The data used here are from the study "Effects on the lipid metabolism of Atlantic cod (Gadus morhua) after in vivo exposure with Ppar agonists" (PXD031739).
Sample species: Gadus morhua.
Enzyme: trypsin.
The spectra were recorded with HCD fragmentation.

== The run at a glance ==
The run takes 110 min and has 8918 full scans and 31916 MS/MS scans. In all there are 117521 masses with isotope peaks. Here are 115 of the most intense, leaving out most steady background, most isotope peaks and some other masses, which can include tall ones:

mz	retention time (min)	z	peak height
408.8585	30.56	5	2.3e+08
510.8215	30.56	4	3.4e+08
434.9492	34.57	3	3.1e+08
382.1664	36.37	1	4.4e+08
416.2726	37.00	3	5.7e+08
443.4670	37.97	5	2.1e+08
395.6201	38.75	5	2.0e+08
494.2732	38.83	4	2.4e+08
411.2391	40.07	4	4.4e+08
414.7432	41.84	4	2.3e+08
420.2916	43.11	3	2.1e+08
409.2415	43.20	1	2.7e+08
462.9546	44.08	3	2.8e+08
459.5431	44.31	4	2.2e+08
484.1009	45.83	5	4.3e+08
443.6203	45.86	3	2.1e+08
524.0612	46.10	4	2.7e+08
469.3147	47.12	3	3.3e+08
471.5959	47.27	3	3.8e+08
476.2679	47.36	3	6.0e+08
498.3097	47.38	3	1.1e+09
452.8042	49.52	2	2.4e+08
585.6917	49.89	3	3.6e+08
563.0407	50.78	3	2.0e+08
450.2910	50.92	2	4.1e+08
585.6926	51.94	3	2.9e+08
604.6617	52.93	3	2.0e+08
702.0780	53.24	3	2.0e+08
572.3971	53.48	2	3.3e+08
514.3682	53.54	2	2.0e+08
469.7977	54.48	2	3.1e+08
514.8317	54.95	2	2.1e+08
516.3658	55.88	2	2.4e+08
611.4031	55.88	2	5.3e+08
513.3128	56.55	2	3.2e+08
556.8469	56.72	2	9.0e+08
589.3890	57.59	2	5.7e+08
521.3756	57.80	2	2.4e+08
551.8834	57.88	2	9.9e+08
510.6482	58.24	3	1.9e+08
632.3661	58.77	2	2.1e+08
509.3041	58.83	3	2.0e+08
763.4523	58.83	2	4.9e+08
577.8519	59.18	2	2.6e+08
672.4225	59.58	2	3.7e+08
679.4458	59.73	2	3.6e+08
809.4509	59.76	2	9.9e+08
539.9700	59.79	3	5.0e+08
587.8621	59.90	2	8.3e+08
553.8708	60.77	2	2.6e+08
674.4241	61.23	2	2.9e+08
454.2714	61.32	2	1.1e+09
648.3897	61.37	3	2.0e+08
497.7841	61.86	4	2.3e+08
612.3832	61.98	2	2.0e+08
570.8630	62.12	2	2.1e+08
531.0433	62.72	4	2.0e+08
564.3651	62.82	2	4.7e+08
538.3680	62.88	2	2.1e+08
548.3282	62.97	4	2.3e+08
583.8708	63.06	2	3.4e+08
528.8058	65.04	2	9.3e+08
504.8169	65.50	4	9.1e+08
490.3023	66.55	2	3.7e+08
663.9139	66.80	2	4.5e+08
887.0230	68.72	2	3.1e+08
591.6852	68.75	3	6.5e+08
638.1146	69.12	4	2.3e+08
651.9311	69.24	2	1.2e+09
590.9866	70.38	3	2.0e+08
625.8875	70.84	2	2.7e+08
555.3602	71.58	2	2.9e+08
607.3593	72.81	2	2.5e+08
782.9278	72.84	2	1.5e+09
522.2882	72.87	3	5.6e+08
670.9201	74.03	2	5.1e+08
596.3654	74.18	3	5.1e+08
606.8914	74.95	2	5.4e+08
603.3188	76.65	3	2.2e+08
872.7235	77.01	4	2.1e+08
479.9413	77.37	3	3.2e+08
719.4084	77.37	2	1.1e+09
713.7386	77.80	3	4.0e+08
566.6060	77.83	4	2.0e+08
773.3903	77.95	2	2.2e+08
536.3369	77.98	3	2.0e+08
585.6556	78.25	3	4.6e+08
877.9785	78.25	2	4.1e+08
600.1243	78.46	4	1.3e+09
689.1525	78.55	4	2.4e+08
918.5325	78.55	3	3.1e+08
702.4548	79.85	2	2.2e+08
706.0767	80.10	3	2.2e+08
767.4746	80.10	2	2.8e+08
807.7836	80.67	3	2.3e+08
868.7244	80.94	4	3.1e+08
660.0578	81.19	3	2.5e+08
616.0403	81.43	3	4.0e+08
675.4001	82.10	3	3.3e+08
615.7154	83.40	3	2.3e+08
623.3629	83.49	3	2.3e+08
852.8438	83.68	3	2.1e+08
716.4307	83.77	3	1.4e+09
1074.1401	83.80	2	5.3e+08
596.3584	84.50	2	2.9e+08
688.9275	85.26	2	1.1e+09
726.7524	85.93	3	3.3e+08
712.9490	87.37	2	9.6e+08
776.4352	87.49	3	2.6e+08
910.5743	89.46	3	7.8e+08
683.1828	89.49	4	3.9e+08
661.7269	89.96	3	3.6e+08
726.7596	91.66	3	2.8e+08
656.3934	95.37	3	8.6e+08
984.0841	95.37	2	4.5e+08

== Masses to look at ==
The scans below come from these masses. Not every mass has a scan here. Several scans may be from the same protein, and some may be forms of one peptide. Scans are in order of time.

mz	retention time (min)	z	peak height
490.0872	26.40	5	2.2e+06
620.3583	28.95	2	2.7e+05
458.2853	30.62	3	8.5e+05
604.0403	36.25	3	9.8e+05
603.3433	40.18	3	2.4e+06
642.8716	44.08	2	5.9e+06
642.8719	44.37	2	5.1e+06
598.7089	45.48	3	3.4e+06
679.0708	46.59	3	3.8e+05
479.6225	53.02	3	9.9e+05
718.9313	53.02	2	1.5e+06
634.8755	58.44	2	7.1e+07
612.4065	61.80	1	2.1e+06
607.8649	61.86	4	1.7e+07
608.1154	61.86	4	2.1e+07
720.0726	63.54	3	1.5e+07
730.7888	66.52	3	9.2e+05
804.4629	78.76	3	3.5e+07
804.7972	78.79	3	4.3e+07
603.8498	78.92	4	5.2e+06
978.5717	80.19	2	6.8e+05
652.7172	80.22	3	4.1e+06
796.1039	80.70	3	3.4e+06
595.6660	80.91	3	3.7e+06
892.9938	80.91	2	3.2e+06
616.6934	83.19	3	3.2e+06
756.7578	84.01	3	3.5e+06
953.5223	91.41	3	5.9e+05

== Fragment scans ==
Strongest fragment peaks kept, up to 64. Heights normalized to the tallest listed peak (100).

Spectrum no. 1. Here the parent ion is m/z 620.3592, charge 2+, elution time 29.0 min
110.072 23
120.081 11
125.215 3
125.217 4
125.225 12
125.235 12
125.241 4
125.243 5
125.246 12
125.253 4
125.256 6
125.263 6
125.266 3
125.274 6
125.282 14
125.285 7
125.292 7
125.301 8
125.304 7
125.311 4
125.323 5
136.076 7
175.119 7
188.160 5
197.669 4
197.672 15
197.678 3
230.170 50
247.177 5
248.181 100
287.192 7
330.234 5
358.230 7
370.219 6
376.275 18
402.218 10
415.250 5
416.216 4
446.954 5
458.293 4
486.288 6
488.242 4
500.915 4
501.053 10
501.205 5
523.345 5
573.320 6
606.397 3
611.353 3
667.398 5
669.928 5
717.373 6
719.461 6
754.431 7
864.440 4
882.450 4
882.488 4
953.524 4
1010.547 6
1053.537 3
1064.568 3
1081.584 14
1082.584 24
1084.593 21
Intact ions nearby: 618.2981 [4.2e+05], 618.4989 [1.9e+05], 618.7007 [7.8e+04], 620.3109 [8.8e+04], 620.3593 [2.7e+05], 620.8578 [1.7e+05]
Fragment matches:
376.28  y1 +K[TMT6plex]
523.35  y2 +F
667.40  y4 +GS
754.43  y5 +S
882.49  y7 +GA
953.52  y8 +A
287.19  b1 +[TMT6plex]-G
358.23  b2 +A
415.25  b3 +G
486.29  b4 +A
573.32  b5 +S
717.37  b7 +GS
864.44  b8 +F
330.23  a2
458.29  a4
611.35  parent-H2O²⁺
120.08  immonium F
230.17  whole tag
Proposed peptides:
#1 [TMT6plex]-GAGASGSFK[TMT6plex] - secure, 99%

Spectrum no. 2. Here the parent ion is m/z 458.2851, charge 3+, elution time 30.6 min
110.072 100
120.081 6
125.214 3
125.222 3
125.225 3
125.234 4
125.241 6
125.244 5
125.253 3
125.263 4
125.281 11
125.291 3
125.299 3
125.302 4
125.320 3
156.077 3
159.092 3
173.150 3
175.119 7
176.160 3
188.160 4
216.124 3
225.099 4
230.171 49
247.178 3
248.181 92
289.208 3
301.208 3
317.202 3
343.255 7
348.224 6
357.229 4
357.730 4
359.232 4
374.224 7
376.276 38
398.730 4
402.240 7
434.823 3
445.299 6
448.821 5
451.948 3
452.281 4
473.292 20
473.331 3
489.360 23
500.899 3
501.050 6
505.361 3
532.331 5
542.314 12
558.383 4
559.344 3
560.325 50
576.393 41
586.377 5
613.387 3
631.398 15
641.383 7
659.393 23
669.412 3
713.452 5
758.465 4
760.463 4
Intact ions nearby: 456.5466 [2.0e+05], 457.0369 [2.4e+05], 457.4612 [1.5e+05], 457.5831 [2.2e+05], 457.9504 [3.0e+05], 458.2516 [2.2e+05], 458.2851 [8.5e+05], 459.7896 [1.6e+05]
Fragment matches:
376.28  y1 +K[TMT6plex]
489.36  y2 +L
576.39  y3 +S
713.45  y4 +H
357.23  y4²⁺
317.20  b1 +[TMT6plex]-S
374.22  b2 +G
473.29  b3 +V
560.33  b4 +S
659.39  b5 +V
398.73  b6²⁺ +H
558.38  y3-H2O
348.22  y4-H2O²⁺
542.31  b4-H2O
641.38  b5-H2O
289.21  a1
445.30  a3
532.33  a4
631.40  a5
451.95  parent-H2O³⁺
225.10  internal-HS
110.07  immonium H
230.17  whole tag
357.73  y4²⁺ isotope
452.28  parent-H2O³⁺ isotope
Proposed peptides:
#1 [TMT6plex]-SGVSVHSLK[TMT6plex] with an M+1 precursor - secure, 99%

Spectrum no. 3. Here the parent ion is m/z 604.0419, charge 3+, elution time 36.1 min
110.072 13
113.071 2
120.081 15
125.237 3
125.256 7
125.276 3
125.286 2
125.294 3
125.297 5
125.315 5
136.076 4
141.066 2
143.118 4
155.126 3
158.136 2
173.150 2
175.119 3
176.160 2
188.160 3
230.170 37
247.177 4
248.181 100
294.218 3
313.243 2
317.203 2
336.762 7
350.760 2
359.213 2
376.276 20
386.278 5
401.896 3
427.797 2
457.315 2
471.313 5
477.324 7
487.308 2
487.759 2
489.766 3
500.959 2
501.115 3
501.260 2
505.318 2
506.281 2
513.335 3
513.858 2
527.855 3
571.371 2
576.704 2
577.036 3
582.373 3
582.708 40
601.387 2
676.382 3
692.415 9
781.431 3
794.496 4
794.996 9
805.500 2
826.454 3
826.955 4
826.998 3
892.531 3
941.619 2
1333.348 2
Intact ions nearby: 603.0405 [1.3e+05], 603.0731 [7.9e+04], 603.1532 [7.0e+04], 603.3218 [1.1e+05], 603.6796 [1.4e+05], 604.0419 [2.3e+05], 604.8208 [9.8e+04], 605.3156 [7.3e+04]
Fragment matches:
376.28  y1 +K[TMT6plex]
477.32  y2 +T
692.42  y4 +SQ
805.50  y5 +L
892.53  y6 +S
294.22  b1²⁺ +[TMT6plex]-K[TMT6plex]
350.76  b2²⁺ +I
386.28  b3²⁺ +A
941.62  b5-CH4SO
582.71  parent-CH4SO³⁺
230.17  whole tag
Proposed peptides:
#1 [TMT6plex]-K[TMT6plex]IAM[Oxidation]SLSQTK[TMT6plex] - probable, 90%

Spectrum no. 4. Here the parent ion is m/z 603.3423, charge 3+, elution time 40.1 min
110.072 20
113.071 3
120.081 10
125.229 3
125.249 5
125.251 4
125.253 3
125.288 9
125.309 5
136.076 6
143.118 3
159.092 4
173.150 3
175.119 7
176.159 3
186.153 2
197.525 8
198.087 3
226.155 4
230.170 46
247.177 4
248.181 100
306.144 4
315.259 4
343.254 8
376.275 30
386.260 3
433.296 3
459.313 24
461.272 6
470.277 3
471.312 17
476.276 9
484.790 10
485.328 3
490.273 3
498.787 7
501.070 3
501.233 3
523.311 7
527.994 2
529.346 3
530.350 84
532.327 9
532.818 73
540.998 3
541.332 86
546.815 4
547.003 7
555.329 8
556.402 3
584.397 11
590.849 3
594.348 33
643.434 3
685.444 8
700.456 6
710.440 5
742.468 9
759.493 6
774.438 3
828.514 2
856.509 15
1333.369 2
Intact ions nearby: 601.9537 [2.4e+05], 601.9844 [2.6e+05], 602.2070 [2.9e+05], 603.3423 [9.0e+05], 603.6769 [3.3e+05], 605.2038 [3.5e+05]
Fragment matches: no ion series assigned
Proposed peptides: no peptide assigned

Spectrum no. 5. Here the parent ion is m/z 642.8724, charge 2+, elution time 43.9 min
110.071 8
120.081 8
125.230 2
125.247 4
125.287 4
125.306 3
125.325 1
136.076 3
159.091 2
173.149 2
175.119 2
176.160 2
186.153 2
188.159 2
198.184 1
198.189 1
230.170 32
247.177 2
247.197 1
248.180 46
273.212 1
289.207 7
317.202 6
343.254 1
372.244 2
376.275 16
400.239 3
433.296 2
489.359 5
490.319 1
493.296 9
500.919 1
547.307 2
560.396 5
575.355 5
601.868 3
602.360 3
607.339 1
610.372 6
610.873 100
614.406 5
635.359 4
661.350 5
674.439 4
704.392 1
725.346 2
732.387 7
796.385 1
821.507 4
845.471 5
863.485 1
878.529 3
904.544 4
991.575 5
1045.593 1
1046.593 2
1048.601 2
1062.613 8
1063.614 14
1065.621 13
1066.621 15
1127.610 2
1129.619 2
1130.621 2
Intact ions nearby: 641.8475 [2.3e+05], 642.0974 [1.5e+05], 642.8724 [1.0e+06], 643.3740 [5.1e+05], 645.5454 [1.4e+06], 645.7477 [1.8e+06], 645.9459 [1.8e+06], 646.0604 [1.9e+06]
Fragment matches:
376.28  y1 +K[TMT6plex]
489.36  y2 +L
560.40  y3 +A
674.44  y4 +N
821.51  y5 +F
317.20  b1 +[TMT6plex]-S
725.35  b4 +M[Oxidation]FN
796.39  b5 +A
904.54  y6-CH4SO
400.24  b2-CH4SO
547.31  b3-CH4SO
661.35  b4-CH4SO
732.39  b5-CH4SO
845.47  b6-CH4SO
289.21  a1
610.87  parent-CH4SO²⁺
120.08  immonium F
230.17  whole tag
Proposed peptides:
#1 [TMT6plex]-SM[Oxidation]FNALK[TMT6plex] - probable, 90%

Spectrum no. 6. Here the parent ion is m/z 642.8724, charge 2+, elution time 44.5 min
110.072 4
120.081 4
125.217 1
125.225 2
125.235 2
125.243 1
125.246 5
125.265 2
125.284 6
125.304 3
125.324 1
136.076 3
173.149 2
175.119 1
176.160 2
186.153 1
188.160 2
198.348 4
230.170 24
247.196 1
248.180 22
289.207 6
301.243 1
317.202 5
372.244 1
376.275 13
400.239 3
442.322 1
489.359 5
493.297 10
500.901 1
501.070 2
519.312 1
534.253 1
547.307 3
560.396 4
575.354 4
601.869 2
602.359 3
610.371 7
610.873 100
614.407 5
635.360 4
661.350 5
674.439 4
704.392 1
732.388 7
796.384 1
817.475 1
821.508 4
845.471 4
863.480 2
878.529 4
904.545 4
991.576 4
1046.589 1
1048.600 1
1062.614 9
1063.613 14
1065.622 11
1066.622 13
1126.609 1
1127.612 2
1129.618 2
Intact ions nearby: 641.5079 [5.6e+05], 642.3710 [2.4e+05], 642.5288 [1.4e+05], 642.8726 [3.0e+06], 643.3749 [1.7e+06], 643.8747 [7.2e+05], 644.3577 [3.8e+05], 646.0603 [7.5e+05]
Same precursor as scan 5. Recurring here: that scan's b1, b5, y1, y2, y3, y4 and y5.
Fragment matches:
376.28  y1 +K[TMT6plex]
489.36  y2 +L
560.40  y3 +A
674.44  y4 +N
821.51  y5 +F
317.20  b1 +[TMT6plex]-S
796.38  b5
904.55  y6-CH4SO
400.24  b2-CH4SO
547.31  b3-CH4SO
661.35  b4-CH4SO
732.39  b5-CH4SO
845.47  b6-CH4SO
289.21  a1
610.87  parent-CH4SO²⁺
120.08  immonium F
230.17  whole tag
Proposed peptides:
#1 [TMT6plex]-SM[Oxidation]FNALK[TMT6plex] - probable, 90%

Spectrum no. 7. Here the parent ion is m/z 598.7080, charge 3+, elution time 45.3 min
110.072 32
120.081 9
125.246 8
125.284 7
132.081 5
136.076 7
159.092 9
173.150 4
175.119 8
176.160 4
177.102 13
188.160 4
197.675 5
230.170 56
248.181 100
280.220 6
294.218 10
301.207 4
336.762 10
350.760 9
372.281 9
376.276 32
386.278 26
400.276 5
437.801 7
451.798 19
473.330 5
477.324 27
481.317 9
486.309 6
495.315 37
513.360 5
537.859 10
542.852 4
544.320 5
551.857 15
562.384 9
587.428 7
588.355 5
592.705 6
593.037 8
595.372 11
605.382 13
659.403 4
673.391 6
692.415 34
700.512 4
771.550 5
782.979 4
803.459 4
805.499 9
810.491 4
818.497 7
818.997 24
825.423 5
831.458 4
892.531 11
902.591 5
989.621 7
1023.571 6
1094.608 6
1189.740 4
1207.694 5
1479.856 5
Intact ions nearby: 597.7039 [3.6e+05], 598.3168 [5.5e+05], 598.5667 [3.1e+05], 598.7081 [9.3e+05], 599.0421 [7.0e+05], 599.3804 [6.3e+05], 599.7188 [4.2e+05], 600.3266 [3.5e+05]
Compared with scan 3, the neutral mass is about 16.00 Da lighter. Recurring here: that scan's b1²⁺, b2²⁺, b3²⁺, y1, y2, y4, y5 and y6.
Fragment matches:
376.28  y1 +K[TMT6plex]
477.32  y2 +T
605.38  y3 +Q
692.42  y4 +S
805.50  y5 +L
892.53  y6 +S
1023.57  y7 +M
1094.61  y8 +A
1207.69  y9 +I
587.43  b1 +[TMT6plex]-K[TMT6plex]
294.22  b1²⁺
700.51  b2 +I
350.76  b2²⁺
771.55  b3 +A
386.28  b3²⁺
902.59  b4 +M
451.80  b4²⁺
989.62  b5 +S
495.32  b5²⁺
551.86  b6²⁺ +L
1189.74  b7 +S
595.37  b7²⁺
659.40  b8²⁺ +Q
588.36  y3-NH3
486.31  b5-H2O²⁺
542.85  b6-H2O²⁺
592.71  parent-H2O³⁺
593.04  parent-NH3³⁺
230.17  whole tag
Proposed peptides:
#1 [TMT6plex]-K[TMT6plex]IAMSLSQTK[TMT6plex] - secure, 99%

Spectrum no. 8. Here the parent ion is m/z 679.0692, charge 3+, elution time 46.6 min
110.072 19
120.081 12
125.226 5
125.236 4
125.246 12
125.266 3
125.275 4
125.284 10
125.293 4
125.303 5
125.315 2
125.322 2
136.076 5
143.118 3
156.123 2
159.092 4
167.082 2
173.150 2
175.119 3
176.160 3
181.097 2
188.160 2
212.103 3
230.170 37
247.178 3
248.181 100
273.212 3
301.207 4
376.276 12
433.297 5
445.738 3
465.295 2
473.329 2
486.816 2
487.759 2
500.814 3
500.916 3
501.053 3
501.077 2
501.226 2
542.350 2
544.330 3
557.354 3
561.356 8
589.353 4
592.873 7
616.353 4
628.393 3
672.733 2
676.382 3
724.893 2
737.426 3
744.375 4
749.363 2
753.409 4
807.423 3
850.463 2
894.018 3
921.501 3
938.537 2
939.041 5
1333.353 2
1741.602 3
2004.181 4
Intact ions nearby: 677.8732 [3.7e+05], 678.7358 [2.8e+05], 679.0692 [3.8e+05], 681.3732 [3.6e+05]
Fragment matches: no ion series assigned
Proposed peptides: no confident match

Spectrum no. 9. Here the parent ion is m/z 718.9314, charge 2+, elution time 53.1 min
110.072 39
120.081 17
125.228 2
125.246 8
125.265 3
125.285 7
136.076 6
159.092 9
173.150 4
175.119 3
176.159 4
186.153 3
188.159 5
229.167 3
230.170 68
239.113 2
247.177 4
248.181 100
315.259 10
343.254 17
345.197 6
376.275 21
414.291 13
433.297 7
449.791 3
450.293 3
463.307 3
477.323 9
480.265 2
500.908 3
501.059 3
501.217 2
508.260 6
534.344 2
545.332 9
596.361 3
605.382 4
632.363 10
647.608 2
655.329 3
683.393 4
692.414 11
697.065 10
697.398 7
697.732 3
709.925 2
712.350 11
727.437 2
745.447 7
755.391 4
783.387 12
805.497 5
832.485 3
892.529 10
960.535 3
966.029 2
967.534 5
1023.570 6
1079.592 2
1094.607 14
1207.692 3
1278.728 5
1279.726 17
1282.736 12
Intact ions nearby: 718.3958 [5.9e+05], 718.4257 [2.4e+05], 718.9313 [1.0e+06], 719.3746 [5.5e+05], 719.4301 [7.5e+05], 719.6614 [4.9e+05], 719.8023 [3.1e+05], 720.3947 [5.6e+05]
Compared with scan 7, the neutral mass is about 357.25 Da lighter. Shared peaks include that scan's y1, y2, y3, y4, y5, y6, y7 and y8. Shifted by that mass: scan 7's b2 to 343.25 (b1 here), b3 to 414.29 (b2 here), b4 to 545.33 (b3 here), b5 to 632.36 (b4 here), b7 to 832.49 (b6 here).
Fragment matches:
376.28  y1 +K[TMT6plex]
477.32  y2 +T
605.38  y3 +Q
692.41  y4 +S
805.50  y5 +L
892.53  y6 +S
1023.57  y7 +M
1094.61  y8 +A
343.25  b1 +[TMT6plex]-I
414.29  b2 +A
545.33  b3 +M
632.36  b4 +S
745.45  b5 +L
832.49  b6 +S
960.54  b7 +Q
727.44  b5-H2O
315.26  a1
709.93  parent-H2O²⁺
230.17  whole tag
Proposed peptides:
#1 [TMT6plex]-IAMSLSQTK[TMT6plex] - secure, 99%

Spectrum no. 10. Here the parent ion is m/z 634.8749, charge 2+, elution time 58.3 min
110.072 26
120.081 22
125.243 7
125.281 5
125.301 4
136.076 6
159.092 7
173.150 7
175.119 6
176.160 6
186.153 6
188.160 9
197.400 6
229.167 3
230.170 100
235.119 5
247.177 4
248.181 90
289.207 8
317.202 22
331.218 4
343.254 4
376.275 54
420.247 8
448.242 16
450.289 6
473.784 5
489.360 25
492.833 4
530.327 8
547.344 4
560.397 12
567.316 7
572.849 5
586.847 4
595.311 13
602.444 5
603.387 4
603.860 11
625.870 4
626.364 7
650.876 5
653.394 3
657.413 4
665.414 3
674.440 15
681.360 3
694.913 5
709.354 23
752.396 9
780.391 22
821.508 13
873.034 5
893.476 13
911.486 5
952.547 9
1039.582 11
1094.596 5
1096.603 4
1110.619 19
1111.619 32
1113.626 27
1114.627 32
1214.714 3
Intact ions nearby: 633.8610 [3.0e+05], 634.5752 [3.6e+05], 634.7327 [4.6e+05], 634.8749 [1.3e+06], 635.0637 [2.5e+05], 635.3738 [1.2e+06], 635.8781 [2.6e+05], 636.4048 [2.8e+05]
Against scan 5, this peptide measures about 15.99 Da lighter. Shared peaks include that scan's b1, y1, y2, y3, y4 and y5. Moved by the same mass: that scan's b4 to 709.35, b5 to 780.39.
Fragment matches:
376.28  y1 +K[TMT6plex]
489.36  y2 +L
560.40  y3 +A
674.44  y4 +N
821.51  y5 +F
952.55  y6 +M
317.20  b1 +[TMT6plex]-S
448.24  b2 +M
595.31  b3 +F
709.35  b4 +N
780.39  b5 +A
893.48  b6 +L
657.41  y4-NH3
289.21  a1
420.25  a2
567.32  a3
681.36  a4
752.40  a5
625.87  parent-H2O²⁺
626.36  parent-NH3²⁺
120.08  immonium F
230.17  whole tag
Proposed peptides:
#1 [TMT6plex]-SMFNALK[TMT6plex] - secure, 99%

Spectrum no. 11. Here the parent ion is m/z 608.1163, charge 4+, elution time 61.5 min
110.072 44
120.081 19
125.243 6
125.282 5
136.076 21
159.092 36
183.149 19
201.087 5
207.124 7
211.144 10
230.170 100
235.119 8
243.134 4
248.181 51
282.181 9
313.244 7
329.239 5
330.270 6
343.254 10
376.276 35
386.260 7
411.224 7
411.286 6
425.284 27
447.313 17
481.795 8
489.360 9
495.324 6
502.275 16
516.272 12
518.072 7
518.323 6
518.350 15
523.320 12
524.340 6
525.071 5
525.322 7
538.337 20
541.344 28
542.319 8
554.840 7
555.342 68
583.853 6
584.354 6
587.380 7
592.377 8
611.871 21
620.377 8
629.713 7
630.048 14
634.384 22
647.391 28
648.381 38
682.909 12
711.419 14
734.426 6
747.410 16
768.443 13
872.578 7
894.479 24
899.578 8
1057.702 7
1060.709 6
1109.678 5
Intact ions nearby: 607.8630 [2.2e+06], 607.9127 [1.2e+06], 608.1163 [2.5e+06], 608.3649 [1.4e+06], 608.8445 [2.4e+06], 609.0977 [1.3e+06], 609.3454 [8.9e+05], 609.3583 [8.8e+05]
Fragment matches:
542.32  y5
899.58  y6 +K[TMT6plex]
329.24  b1 +[TMT6plex]-V
425.28  b3²⁺ +K[TMT6plex]Y
1109.68  b5 +PY
555.34  b5²⁺
648.38  b6²⁺ +W
629.71  b9³⁺ +PHK[TMT6plex]
243.13  y2-H2O
282.18  internal-PIA
411.22  internal-PIAE
592.38  internal-PHK[TMT6plex]
110.07  immonium H
136.08  immonium Y
159.09  immonium W
230.17  whole tag
630.05  b9³⁺ isotope
Proposed peptides:
#1 [TMT6plex]-VK[TMT6plex]YPYWPHK[TMT6plex]PIAEL with an M+1 precursor - favoured, 65%

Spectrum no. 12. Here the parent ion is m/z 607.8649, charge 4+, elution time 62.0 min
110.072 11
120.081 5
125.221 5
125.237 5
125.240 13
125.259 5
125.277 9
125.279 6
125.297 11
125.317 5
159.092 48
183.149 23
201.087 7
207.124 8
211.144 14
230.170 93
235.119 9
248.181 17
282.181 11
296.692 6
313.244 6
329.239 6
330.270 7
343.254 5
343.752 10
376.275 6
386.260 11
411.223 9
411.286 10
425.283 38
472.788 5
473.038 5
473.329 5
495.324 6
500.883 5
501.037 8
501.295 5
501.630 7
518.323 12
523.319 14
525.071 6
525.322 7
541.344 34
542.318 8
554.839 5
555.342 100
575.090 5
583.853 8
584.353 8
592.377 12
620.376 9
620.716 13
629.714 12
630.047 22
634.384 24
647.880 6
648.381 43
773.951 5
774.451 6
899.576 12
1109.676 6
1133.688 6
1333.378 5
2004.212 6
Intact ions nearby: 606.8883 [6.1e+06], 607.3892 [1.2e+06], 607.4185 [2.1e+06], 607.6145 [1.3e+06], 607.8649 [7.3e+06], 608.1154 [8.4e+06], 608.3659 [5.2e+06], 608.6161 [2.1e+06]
Fragment matches:
542.32  y5
899.58  y6 +K[TMT6plex]
1133.69  y8 +PH
329.24  b1 +[TMT6plex]-V
343.75  b2²⁺ +K[TMT6plex]
425.28  b3²⁺ +Y
1109.68  b5 +PY
555.34  b5²⁺
648.38  b6²⁺ +W
629.71  b9³⁺ +PHK[TMT6plex]
282.18  internal-PIA
411.22  internal-PIAE
592.38  internal-PHK[TMT6plex]
110.07  immonium H
159.09  immonium W
230.17  whole tag
630.05  b9³⁺ isotope
Proposed peptides:
#1 [TMT6plex]-VK[TMT6plex]YPYWPHK[TMT6plex]PIAEL - secure, 99%

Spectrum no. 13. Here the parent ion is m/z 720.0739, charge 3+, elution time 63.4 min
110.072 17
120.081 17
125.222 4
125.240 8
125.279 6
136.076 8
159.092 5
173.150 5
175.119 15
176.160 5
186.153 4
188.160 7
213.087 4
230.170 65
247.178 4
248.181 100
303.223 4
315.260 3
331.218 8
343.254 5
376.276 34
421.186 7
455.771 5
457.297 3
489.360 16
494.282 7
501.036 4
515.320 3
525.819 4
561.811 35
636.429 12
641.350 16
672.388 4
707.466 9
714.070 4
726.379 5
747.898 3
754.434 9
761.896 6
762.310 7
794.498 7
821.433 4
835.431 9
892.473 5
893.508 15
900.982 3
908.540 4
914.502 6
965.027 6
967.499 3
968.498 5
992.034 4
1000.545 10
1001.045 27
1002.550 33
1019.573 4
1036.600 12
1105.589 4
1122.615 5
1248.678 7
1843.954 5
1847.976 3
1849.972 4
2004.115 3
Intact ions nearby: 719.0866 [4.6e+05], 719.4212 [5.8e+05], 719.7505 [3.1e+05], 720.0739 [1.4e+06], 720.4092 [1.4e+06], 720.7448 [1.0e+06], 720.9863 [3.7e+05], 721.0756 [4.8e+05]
Fragment matches:
376.28  y1 +K[TMT6plex]
489.36  y2 +L
636.43  y3 +F
707.47  y4 +A
794.50  y5 +S
908.54  y6 +N
1036.60  y7 +Q
1248.68  y9 +PD
914.50  y13²⁺
331.22  b1 +[TMT6plex]-T
494.28  b2 +Y
641.35  b3 +F
754.43  b4 +I
455.77  b5²⁺ +R
1122.62  b7 +PD
561.81  b7²⁺
726.38  b10²⁺ +QNS
761.90  b11²⁺ +A
835.43  b12²⁺ +F
1019.57  y7-NH3
893.51  b5-NH3
1105.59  b7-NH3
303.22  a1
714.07  parent-H2O³⁺
120.08  immonium F
136.08  immonium Y
230.17  whole tag
Proposed peptides:
#1 [TMT6plex]-TYFIRPDQNSAFLK[TMT6plex] - secure, 99%

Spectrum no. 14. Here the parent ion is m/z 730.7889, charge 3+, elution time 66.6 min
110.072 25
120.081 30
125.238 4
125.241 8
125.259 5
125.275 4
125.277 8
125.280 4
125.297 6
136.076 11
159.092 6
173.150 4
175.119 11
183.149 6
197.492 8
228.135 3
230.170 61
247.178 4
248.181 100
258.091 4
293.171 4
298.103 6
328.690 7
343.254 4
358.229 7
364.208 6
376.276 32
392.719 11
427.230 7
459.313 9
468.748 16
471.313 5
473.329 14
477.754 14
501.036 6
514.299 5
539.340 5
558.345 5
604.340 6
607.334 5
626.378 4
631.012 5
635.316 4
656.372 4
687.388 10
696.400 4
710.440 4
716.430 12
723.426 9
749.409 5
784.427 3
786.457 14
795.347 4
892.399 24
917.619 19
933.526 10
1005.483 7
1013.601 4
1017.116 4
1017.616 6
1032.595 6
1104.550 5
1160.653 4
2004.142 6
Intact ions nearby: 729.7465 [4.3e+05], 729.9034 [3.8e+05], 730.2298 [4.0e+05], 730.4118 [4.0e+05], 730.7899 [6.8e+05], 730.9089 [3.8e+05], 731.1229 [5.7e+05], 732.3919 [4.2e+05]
Fragment matches:
376.28  y1 +K[TMT6plex]
917.62  y4 +PSK[TMT6plex]
459.31  y4²⁺
358.23  b1 +[TMT6plex]-Q
471.31  b2 +L
558.35  b3 +S
687.39  b4 +E
786.46  b5 +V
933.53  b6 +F
1032.60  b7 +V
1160.65  b8 +Q
120.08  immonium F
230.17  whole tag
Proposed peptides:
#1 [TMT6plex]-QLSEVFVQLPSK[TMT6plex]K[TMT6plex] - secure, 99%

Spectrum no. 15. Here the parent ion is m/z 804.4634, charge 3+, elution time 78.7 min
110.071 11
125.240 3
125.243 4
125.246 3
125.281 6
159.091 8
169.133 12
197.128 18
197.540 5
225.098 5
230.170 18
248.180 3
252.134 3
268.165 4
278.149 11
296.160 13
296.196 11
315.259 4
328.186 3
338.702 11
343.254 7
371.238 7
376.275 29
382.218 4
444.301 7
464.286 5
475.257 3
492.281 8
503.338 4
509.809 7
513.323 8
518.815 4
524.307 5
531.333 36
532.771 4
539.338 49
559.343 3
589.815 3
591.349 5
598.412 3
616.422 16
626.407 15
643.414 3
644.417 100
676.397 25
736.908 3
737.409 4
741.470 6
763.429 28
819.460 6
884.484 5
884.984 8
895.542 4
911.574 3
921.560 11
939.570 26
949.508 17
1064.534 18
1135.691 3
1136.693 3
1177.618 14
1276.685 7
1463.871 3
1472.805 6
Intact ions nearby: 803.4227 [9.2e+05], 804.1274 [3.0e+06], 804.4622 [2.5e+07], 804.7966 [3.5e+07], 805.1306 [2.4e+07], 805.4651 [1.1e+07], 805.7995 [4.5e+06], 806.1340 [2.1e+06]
Fragment matches:
376.28  y1 +K[TMT6plex]
539.34  y2 +Y
676.40  y3 +H
338.70  y3²⁺
763.43  y4 +S
382.22  y4²⁺
949.51  y5 +W
475.26  y5²⁺
1064.53  y6 +D
532.77  y6²⁺
1177.62  y7 +I
1276.69  y8 +V
1472.81  y10 +PV
736.91  y10²⁺
884.48  y13²⁺ +PPT
343.25  b1 +[TMT6plex]-L
444.30  b2 +T
531.33  b3 +S
644.42  b4 +L
741.47  b5 +P
939.57  b7 +PT
1135.69  b9 +PV
513.32  b3-H2O
626.41  b4-H2O
921.56  b7-H2O
315.26  a1
503.34  a3
616.42  a4
911.57  a7
169.13  internal-PV-CO
197.13  internal-PV
225.10  internal-SH
278.15  internal-PPT-H2O
296.16  internal-PPT
296.20  internal-PVV
328.19  internal-VID
492.28  internal-PPTPV
524.31  internal-PVVID
591.35  internal-PPTPVV
110.07  immonium H
159.09  immonium W
230.17  whole tag
737.41  y10²⁺ isotope
884.98  y13²⁺ isotope
1136.69  b9 isotope
Proposed peptides:
#1 [TMT6plex]-LTSLPPTPVVIDWSHYK[TMT6plex] - secure, 99%

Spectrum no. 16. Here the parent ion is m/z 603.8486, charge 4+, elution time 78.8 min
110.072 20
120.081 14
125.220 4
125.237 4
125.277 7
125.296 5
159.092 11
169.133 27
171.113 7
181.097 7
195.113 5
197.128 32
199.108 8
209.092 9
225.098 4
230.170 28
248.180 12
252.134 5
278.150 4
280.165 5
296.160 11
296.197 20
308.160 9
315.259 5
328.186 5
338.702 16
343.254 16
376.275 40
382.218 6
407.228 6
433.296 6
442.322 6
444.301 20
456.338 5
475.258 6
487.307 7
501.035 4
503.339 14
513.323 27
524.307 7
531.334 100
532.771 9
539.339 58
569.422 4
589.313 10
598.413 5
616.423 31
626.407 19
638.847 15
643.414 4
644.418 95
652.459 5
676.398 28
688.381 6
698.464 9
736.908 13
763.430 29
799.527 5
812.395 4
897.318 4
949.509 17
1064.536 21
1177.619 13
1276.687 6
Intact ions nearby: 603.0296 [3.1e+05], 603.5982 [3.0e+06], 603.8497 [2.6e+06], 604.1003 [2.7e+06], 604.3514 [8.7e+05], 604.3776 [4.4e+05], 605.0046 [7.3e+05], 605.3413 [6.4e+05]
Fragment matches:
376.28  y1 +K[TMT6plex]
539.34  y2 +Y
676.40  y3 +H
338.70  y3²⁺
763.43  y4 +S
382.22  y4²⁺
949.51  y5 +W
475.26  y5²⁺
1064.54  y6 +D
532.77  y6²⁺
1177.62  y7 +I
589.31  y7²⁺
1276.69  y8 +V
638.85  y8²⁺
688.38  y9²⁺ +V
736.91  y10²⁺ +P
343.25  b1 +[TMT6plex]-L
444.30  b2 +T
531.33  b3 +S
644.42  b4 +L
513.32  b3-H2O
626.41  b4-H2O
315.26  a1
503.34  a3
616.42  a4
169.13  internal-PV-CO
171.11  internal-PT-CO
181.10  internal-PT-H2O
195.11  internal-PP
197.13  internal-PV
199.11  internal-PT
225.10  internal-SH
278.15  internal-PPT-H2O
296.16  internal-PPT
296.20  internal-PVV
328.19  internal-VID
524.31  internal-PVVID
110.07  immonium H
159.09  immonium W
230.17  whole tag
Proposed peptides:
#1 [TMT6plex]-LTSLPPTPVVIDWSHYK[TMT6plex] with an M+1 precursor - secure, 99%

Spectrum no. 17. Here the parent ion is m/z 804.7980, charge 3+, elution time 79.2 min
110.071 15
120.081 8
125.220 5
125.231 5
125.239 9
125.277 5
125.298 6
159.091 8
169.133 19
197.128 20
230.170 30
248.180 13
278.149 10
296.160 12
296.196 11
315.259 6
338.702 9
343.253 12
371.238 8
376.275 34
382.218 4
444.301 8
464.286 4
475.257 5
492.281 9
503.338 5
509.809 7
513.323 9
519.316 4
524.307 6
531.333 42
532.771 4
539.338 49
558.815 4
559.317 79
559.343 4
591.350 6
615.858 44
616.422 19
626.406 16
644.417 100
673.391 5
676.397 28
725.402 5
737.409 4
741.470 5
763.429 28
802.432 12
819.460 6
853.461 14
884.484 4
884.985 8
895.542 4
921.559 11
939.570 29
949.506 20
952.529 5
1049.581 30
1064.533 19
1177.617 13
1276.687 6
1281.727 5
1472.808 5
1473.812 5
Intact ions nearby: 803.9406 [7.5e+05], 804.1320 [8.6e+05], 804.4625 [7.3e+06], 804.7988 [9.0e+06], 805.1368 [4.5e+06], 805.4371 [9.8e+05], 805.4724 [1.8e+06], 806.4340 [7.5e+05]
Fragment matches:
376.28  y1 +K[TMT6plex]
539.34  y2 +Y
676.40  y3 +H
338.70  y3²⁺
763.43  y4 +S
382.22  y4²⁺
949.51  y5 +W
475.26  y5²⁺
1064.53  y6 +D
532.77  y6²⁺
1177.62  y7 +I
1276.69  y8 +V
1472.81  y10 +PV
884.48  y13²⁺ +PPT
343.25  b1 +[TMT6plex]-L
444.30  b2 +T
531.33  b3 +S
644.42  b4 +L
741.47  b5 +P
939.57  b7 +PT
513.32  b3-H2O
626.41  b4-H2O
921.56  b7-H2O
315.26  a1
503.34  a3
616.42  a4
169.13  internal-PV-CO
197.13  internal-PV
278.15  internal-PPT-H2O
296.16  internal-PPT
296.20  internal-PVV
492.28  internal-PPTPV
524.31  internal-PVVID
591.35  internal-PPTPVV
110.07  immonium H
159.09  immonium W
230.17  whole tag
884.99  y13²⁺ isotope
1473.81  y10 isotope
Proposed peptides:
#1 [TMT6plex]-LTSLPPTPVVIDWSHYK[TMT6plex] with an M+1 precursor - secure, 99%

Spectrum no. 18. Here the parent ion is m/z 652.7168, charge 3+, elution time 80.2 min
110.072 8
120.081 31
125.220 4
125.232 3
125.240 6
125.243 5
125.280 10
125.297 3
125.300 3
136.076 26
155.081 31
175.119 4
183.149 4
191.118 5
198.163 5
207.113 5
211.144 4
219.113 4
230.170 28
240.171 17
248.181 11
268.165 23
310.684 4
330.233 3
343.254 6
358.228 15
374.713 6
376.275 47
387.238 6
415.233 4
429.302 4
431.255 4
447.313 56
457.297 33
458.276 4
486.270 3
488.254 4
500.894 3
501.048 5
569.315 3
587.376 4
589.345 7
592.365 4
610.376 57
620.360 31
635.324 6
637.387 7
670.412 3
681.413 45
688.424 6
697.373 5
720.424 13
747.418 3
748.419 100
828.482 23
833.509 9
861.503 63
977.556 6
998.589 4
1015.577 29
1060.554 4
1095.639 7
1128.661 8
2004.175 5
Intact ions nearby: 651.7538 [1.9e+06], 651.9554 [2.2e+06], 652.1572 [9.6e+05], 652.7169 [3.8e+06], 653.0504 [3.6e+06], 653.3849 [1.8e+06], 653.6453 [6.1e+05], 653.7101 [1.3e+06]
Fragment matches:
376.28  y1 +K[TMT6plex]
447.31  y2 +A
610.38  y3 +Y
681.41  y4 +A
828.48  y5 +F
998.59  y7 +GL
1095.64  y8 +P
358.23  b1 +[TMT6plex]-Q
457.30  b2 +V
620.36  b3 +Y
748.42  b4 +Q
861.50  b5 +L
1015.58  b7 +PG
1128.66  b8 +L
330.23  a1
429.30  a2
592.37  a3
720.42  a4
833.51  a5
155.08  internal-PG
183.15  internal-LP-CO
191.12  internal-FA-CO
211.14  internal-LP
219.11  internal-FA
268.17  internal-LPG
415.23  internal-PGLF
486.27  internal-PGLFA
120.08  immonium F
136.08  immonium Y
230.17  whole tag
Proposed peptides:
#1 [TMT6plex]-QVYQLPGLFAYAK[TMT6plex] - secure, 99%

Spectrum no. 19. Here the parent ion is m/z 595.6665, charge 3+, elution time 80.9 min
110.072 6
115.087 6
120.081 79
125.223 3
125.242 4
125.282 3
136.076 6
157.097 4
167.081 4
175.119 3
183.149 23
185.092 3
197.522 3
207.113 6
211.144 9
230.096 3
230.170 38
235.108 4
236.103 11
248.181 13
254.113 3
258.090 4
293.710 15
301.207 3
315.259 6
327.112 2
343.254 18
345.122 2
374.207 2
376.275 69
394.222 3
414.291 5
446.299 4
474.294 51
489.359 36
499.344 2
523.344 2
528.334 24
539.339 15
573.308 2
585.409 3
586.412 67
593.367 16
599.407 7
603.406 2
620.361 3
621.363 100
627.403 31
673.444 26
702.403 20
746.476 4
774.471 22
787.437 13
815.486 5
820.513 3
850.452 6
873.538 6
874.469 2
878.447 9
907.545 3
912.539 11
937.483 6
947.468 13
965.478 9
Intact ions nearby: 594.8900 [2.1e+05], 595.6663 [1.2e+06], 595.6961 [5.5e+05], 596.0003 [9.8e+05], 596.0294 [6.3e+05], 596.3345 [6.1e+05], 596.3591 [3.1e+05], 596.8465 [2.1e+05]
Fragment matches:
376.28  y1 +K[TMT6plex]
489.36  y2 +L
586.41  y3 +P
293.71  y3²⁺
673.44  y4 +S
820.51  y5 +F
907.55  y6 +S
343.25  b1 +[TMT6plex]-L
474.29  b2 +M
621.36  b3 +F
878.45  b5 +PC[Carbamidomethyl]
965.48  b6 +S
947.47  b6-H2O
315.26  a1
446.30  a2
593.37  a3
850.45  a5
937.48  a6
157.10  internal-SP-CO
167.08  internal-SP-H2O
183.15  internal-PL-CO
185.09  internal-SP
207.11  internal-SF-CO
211.14  internal-PL
230.10  internal-PC[Carbamidomethyl]-CO
235.11  internal-SF
258.09  internal-PC[Carbamidomethyl]
327.11  internal-PC[Carbamidomethyl]S-H2O
345.12  internal-PC[Carbamidomethyl]S
120.08  immonium F
230.17  whole tag
Proposed peptides:
#1 [TMT6plex]-LMFPC[Carbamidomethyl]SFSPLK[TMT6plex] - secure, 99%

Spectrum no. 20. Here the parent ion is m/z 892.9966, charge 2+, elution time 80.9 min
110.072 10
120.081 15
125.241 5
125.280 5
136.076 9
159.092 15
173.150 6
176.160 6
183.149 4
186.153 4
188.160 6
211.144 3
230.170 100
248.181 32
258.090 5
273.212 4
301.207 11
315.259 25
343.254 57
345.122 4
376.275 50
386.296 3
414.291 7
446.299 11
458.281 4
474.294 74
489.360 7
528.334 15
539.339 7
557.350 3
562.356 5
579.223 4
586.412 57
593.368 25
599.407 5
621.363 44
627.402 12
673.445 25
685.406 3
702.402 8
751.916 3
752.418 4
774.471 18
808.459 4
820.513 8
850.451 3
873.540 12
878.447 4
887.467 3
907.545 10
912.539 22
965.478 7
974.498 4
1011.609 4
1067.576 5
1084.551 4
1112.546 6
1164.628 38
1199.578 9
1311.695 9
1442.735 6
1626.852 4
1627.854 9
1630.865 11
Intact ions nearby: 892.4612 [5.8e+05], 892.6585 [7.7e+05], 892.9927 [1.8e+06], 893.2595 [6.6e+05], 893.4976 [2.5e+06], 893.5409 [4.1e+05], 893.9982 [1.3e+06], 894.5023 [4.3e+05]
Same neutral mass as scan 19, in a different charge state and at about the same time. The peaks in common include scan 19's b5, b6, y1, y2, y3, y4, y5 and y6.
Fragment matches:
376.28  y1 +K[TMT6plex]
489.36  y2 +L
586.41  y3 +P
673.45  y4 +S
820.51  y5 +F
907.55  y6 +S
1067.58  y7 +C[Carbamidomethyl]
1164.63  y8 +P
1311.70  y9 +F
1442.74  y10 +M
343.25  b1 +[TMT6plex]-L
474.29  b2 +M
621.36  b3 +F
878.45  b5 +PC[Carbamidomethyl]
965.48  b6 +S
1112.55  b7 +F
1199.58  b8 +S
315.26  a1
446.30  a2
593.37  a3
850.45  a5
1084.55  a7
183.15  internal-PL-CO
211.14  internal-PL
258.09  internal-PC[Carbamidomethyl]
345.12  internal-PC[Carbamidomethyl]S
579.22  internal-PC[Carbamidomethyl]SFS
120.08  immonium F
230.17  whole tag
Proposed peptides:
#1 [TMT6plex]-LMFPC[Carbamidomethyl]SFSPLK[TMT6plex] - secure, 99%

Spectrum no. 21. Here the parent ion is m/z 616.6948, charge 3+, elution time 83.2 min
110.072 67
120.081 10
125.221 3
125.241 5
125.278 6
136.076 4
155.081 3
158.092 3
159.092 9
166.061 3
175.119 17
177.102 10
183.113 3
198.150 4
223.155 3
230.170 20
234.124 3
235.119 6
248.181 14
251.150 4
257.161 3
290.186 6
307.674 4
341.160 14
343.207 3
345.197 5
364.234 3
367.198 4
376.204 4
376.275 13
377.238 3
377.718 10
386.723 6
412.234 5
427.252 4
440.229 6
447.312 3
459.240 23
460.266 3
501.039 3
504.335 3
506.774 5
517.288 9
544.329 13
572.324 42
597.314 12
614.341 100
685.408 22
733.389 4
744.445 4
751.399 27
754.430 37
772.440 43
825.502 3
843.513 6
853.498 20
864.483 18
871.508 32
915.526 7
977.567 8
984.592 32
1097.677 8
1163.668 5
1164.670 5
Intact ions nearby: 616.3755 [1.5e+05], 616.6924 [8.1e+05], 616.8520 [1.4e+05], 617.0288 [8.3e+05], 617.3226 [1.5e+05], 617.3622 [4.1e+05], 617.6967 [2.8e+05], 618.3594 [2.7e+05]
Fragment matches:
175.12  y1 +R
460.27  y3 +WV
517.29  y4 +G
614.34  y5 +P
307.67  y5²⁺
751.40  y6 +H
376.20  y6²⁺
864.48  y7 +L
977.57  y8 +L
1163.67  y10 +SV
345.20  b1 +[TMT6plex]-D
459.24  b2 +N
572.32  b3 +I
685.41  b4 +L
772.44  b5 +S
871.51  b6 +V
984.59  b7 +L
1097.68  b8 +L
158.09  y1-NH3
257.16  y2-NH3
597.31  y5-NH3
754.43  b5-H2O
853.50  b6-H2O
544.33  a3
744.45  a5
843.51  a6
155.08  internal-PG
223.16  internal-LH-CO
235.12  internal-HP
251.15  internal-LH
341.16  internal-PGW
364.23  internal-LLH
440.23  internal-PGWV
110.07  immonium H
159.09  immonium W
230.17  whole tag
1164.67  y10 isotope
Proposed peptides:
#1 [TMT6plex]-DNILSVLLHPGWVR - secure, 99%

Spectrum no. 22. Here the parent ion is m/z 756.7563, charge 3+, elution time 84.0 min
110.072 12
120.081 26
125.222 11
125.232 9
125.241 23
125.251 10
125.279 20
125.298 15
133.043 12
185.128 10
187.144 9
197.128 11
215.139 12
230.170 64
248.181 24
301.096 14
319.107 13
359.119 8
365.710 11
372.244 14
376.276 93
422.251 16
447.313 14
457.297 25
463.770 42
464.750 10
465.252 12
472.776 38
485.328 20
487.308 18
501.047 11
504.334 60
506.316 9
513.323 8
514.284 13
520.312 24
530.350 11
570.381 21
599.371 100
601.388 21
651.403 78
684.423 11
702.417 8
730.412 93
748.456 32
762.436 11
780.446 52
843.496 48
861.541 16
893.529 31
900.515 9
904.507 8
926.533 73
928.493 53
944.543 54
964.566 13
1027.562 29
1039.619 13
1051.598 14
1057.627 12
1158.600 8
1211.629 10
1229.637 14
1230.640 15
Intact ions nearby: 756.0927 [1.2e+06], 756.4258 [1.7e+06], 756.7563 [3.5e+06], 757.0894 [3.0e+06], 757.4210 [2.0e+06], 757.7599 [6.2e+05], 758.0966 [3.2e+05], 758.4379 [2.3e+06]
Fragment matches:
376.28  y1 +K[TMT6plex]
504.33  y2 +Q
651.40  y3 +F
780.45  y4 +E
893.53  y5 +L
964.57  y6 +A
1051.60  y7 +S
1211.63  y8 +C[Carbamidomethyl]
372.24  b2 +[TMT6plex]-AA
485.33  b3 +L
599.37  b4 +N
730.41  b5 +M
843.50  b6 +L
944.54  b7 +T
1057.63  b8 +I
487.31  y2-NH3
762.44  y4-H2O
926.53  b7-H2O
1039.62  b8-H2O
702.42  a5
185.13  internal-AL
187.14  internal-LT-CO
197.13  internal-LT-H2O
215.14  internal-LT
301.10  internal-C[Carbamidomethyl]SA-H2O
319.11  internal-C[Carbamidomethyl]SA
120.08  immonium F
133.04  immonium C(cam)
230.17  whole tag
Proposed peptides:
#1 [TMT6plex]-AALNMLTIC[Carbamidomethyl]SALEFQK[TMT6plex] - secure, 99%

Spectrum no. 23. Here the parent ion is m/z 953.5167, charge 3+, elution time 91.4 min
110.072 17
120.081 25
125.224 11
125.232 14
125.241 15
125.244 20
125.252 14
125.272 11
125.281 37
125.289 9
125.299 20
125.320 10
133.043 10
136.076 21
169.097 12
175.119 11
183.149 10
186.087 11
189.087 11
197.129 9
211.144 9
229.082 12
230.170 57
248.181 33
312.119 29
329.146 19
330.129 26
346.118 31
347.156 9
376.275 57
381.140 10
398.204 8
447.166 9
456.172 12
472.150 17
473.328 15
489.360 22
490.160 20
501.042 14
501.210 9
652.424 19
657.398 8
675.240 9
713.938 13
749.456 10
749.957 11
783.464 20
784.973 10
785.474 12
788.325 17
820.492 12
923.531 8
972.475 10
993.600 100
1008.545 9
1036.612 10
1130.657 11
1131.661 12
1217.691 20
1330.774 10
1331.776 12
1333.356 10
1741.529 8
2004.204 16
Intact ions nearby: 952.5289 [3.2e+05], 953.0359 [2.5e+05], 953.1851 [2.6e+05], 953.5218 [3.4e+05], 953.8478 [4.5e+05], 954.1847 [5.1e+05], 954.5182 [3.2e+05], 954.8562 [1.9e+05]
Fragment matches:
376.28  y1 +K[TMT6plex]
489.36  y2 +I
652.42  y3 +Y
783.46  y4 +M
993.60  y6 +PL
1130.66  y7 +H
1217.69  y8 +S
1330.77  y9 +L
229.08  b2 +[Acetyl]-AD
330.13  b3 +T
490.16  b4 +C[Carbamidomethyl]
675.24  b6 +GQ
788.33  b7 +I
312.12  b3-H2O
472.15  b4-H2O
346.12  internal-C[Carbamidomethyl]GQ
447.17  internal-TC[Carbamidomethyl]GQ
110.07  immonium H
133.04  immonium C(cam)
136.08  immonium Y
230.17  whole tag
1131.66  y7 isotope
1331.78  y9 isotope
Proposed peptides:
#1 [Acetyl]-ADTC[Carbamidomethyl]GQILLGSGLTVLSHPLMYIK[TMT6plex] - secure, 99%

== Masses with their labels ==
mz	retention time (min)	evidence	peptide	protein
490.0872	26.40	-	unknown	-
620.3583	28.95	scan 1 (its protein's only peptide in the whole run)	[TMT6plex]-GAGASGSFK[TMT6plex]	Histone H1 (A0A8C5CS77) (rests on one peptide)
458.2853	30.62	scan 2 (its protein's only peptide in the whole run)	[TMT6plex]-SGVSVHSLK[TMT6plex] with an M+1 precursor	Histone H1 (A0A8C5CS77) (rests on one peptide)
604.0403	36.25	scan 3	[TMT6plex]-K[TMT6plex]IAM[Oxidation]SLSQTK[TMT6plex]	RBP2
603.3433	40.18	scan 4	unknown	-
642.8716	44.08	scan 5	[TMT6plex]-SM[Oxidation]FNALK[TMT6plex]	atp5pd
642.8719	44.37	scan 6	[TMT6plex]-SM[Oxidation]FNALK[TMT6plex]	atp5pd
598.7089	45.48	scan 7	[TMT6plex]-K[TMT6plex]IAMSLSQTK[TMT6plex]	RBP2
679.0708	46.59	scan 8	unknown	-
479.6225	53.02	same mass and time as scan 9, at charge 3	[TMT6plex]-IAMSLSQTK[TMT6plex]	RBP2
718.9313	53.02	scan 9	[TMT6plex]-IAMSLSQTK[TMT6plex]	RBP2
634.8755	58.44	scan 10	[TMT6plex]-SMFNALK[TMT6plex]	atp5pd
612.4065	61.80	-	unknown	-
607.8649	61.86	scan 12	[TMT6plex]-VK[TMT6plex]YPYWPHK[TMT6plex]PIAEL	atp5pd
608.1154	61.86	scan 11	[TMT6plex]-VK[TMT6plex]YPYWPHK[TMT6plex]PIAEL with an M+1 precursor (uncertain)	atp5pd, if the peptide is right
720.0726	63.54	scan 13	[TMT6plex]-TYFIRPDQNSAFLK[TMT6plex]	NIPSNAP3B
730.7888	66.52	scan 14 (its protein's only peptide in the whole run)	[TMT6plex]-QLSEVFVQLPSK[TMT6plex]K[TMT6plex]	smarca2 (rests on one peptide)
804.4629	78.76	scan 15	[TMT6plex]-LTSLPPTPVVIDWSHYK[TMT6plex]	atp5pd
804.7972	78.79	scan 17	[TMT6plex]-LTSLPPTPVVIDWSHYK[TMT6plex] with an M+1 precursor	atp5pd
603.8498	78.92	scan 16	[TMT6plex]-LTSLPPTPVVIDWSHYK[TMT6plex] with an M+1 precursor	atp5pd
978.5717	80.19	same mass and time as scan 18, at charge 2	[TMT6plex]-QVYQLPGLFAYAK[TMT6plex]	Mitochondrial carrier homolog 2 (A0A8C5APL7)
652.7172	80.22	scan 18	[TMT6plex]-QVYQLPGLFAYAK[TMT6plex]	Mitochondrial carrier homolog 2 (A0A8C5APL7)
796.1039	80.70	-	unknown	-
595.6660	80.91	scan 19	[TMT6plex]-LMFPC[Carbamidomethyl]SFSPLK[TMT6plex]	NIPSNAP3B
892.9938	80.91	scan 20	[TMT6plex]-LMFPC[Carbamidomethyl]SFSPLK[TMT6plex]	NIPSNAP3B
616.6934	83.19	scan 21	[TMT6plex]-DNILSVLLHPGWVR	C-factor-like (A0A8C5F9A4)
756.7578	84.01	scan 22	[TMT6plex]-AALNMLTIC[Carbamidomethyl]SALEFQK[TMT6plex]	C-factor-like (A0A8C5F9A4)
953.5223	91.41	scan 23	[Acetyl]-ADTC[Carbamidomethyl]GQILLGSGLTVLSHPLMYIK[TMT6plex]	Mitochondrial carrier homolog 2 (A0A8C5APL7)

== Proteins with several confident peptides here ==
- Scans 1 and 2: 2 peptides of Histone H1 (A0A8C5CS77). These scans cover residues 51-59 and 94-102 of its 225 residues.
- Scans 3, 7 and 9: 2 peptides of Cellular retinoic acid-binding protein 1 (RBP2, A0A8C5BPC4). These scans cover residues 35-44 of its 138 residues.
- Scans 5, 6, 10, 12, 15, 16 and 17: 3 peptides of ATP synthase subunit d, mitochondrial (atp5pd, A0A8C4ZKE9). These scans cover residues 26-32, 42-58 and 148-161 of its 161 residues. Scan 11 may belong here too.
- Scans 13, 19 and 20: 2 peptides of Nipsnap homolog 3A (C. elegans) (NIPSNAP3B, A0A8C4Z3A0). These scans cover residues 106-119 and 302-312 of its 312 residues.
- Scans 18 and 23: 2 peptides of Mitochondrial carrier homolog 2 (A0A8C5APL7). These scans cover residues 2-25 and 47-59 of its 290 residues.
- Scans 21 and 22: 2 peptides of C-factor-like (LOC115555600, A0A8C5F9A4). These scans cover residues 189-218 of its 262 residues.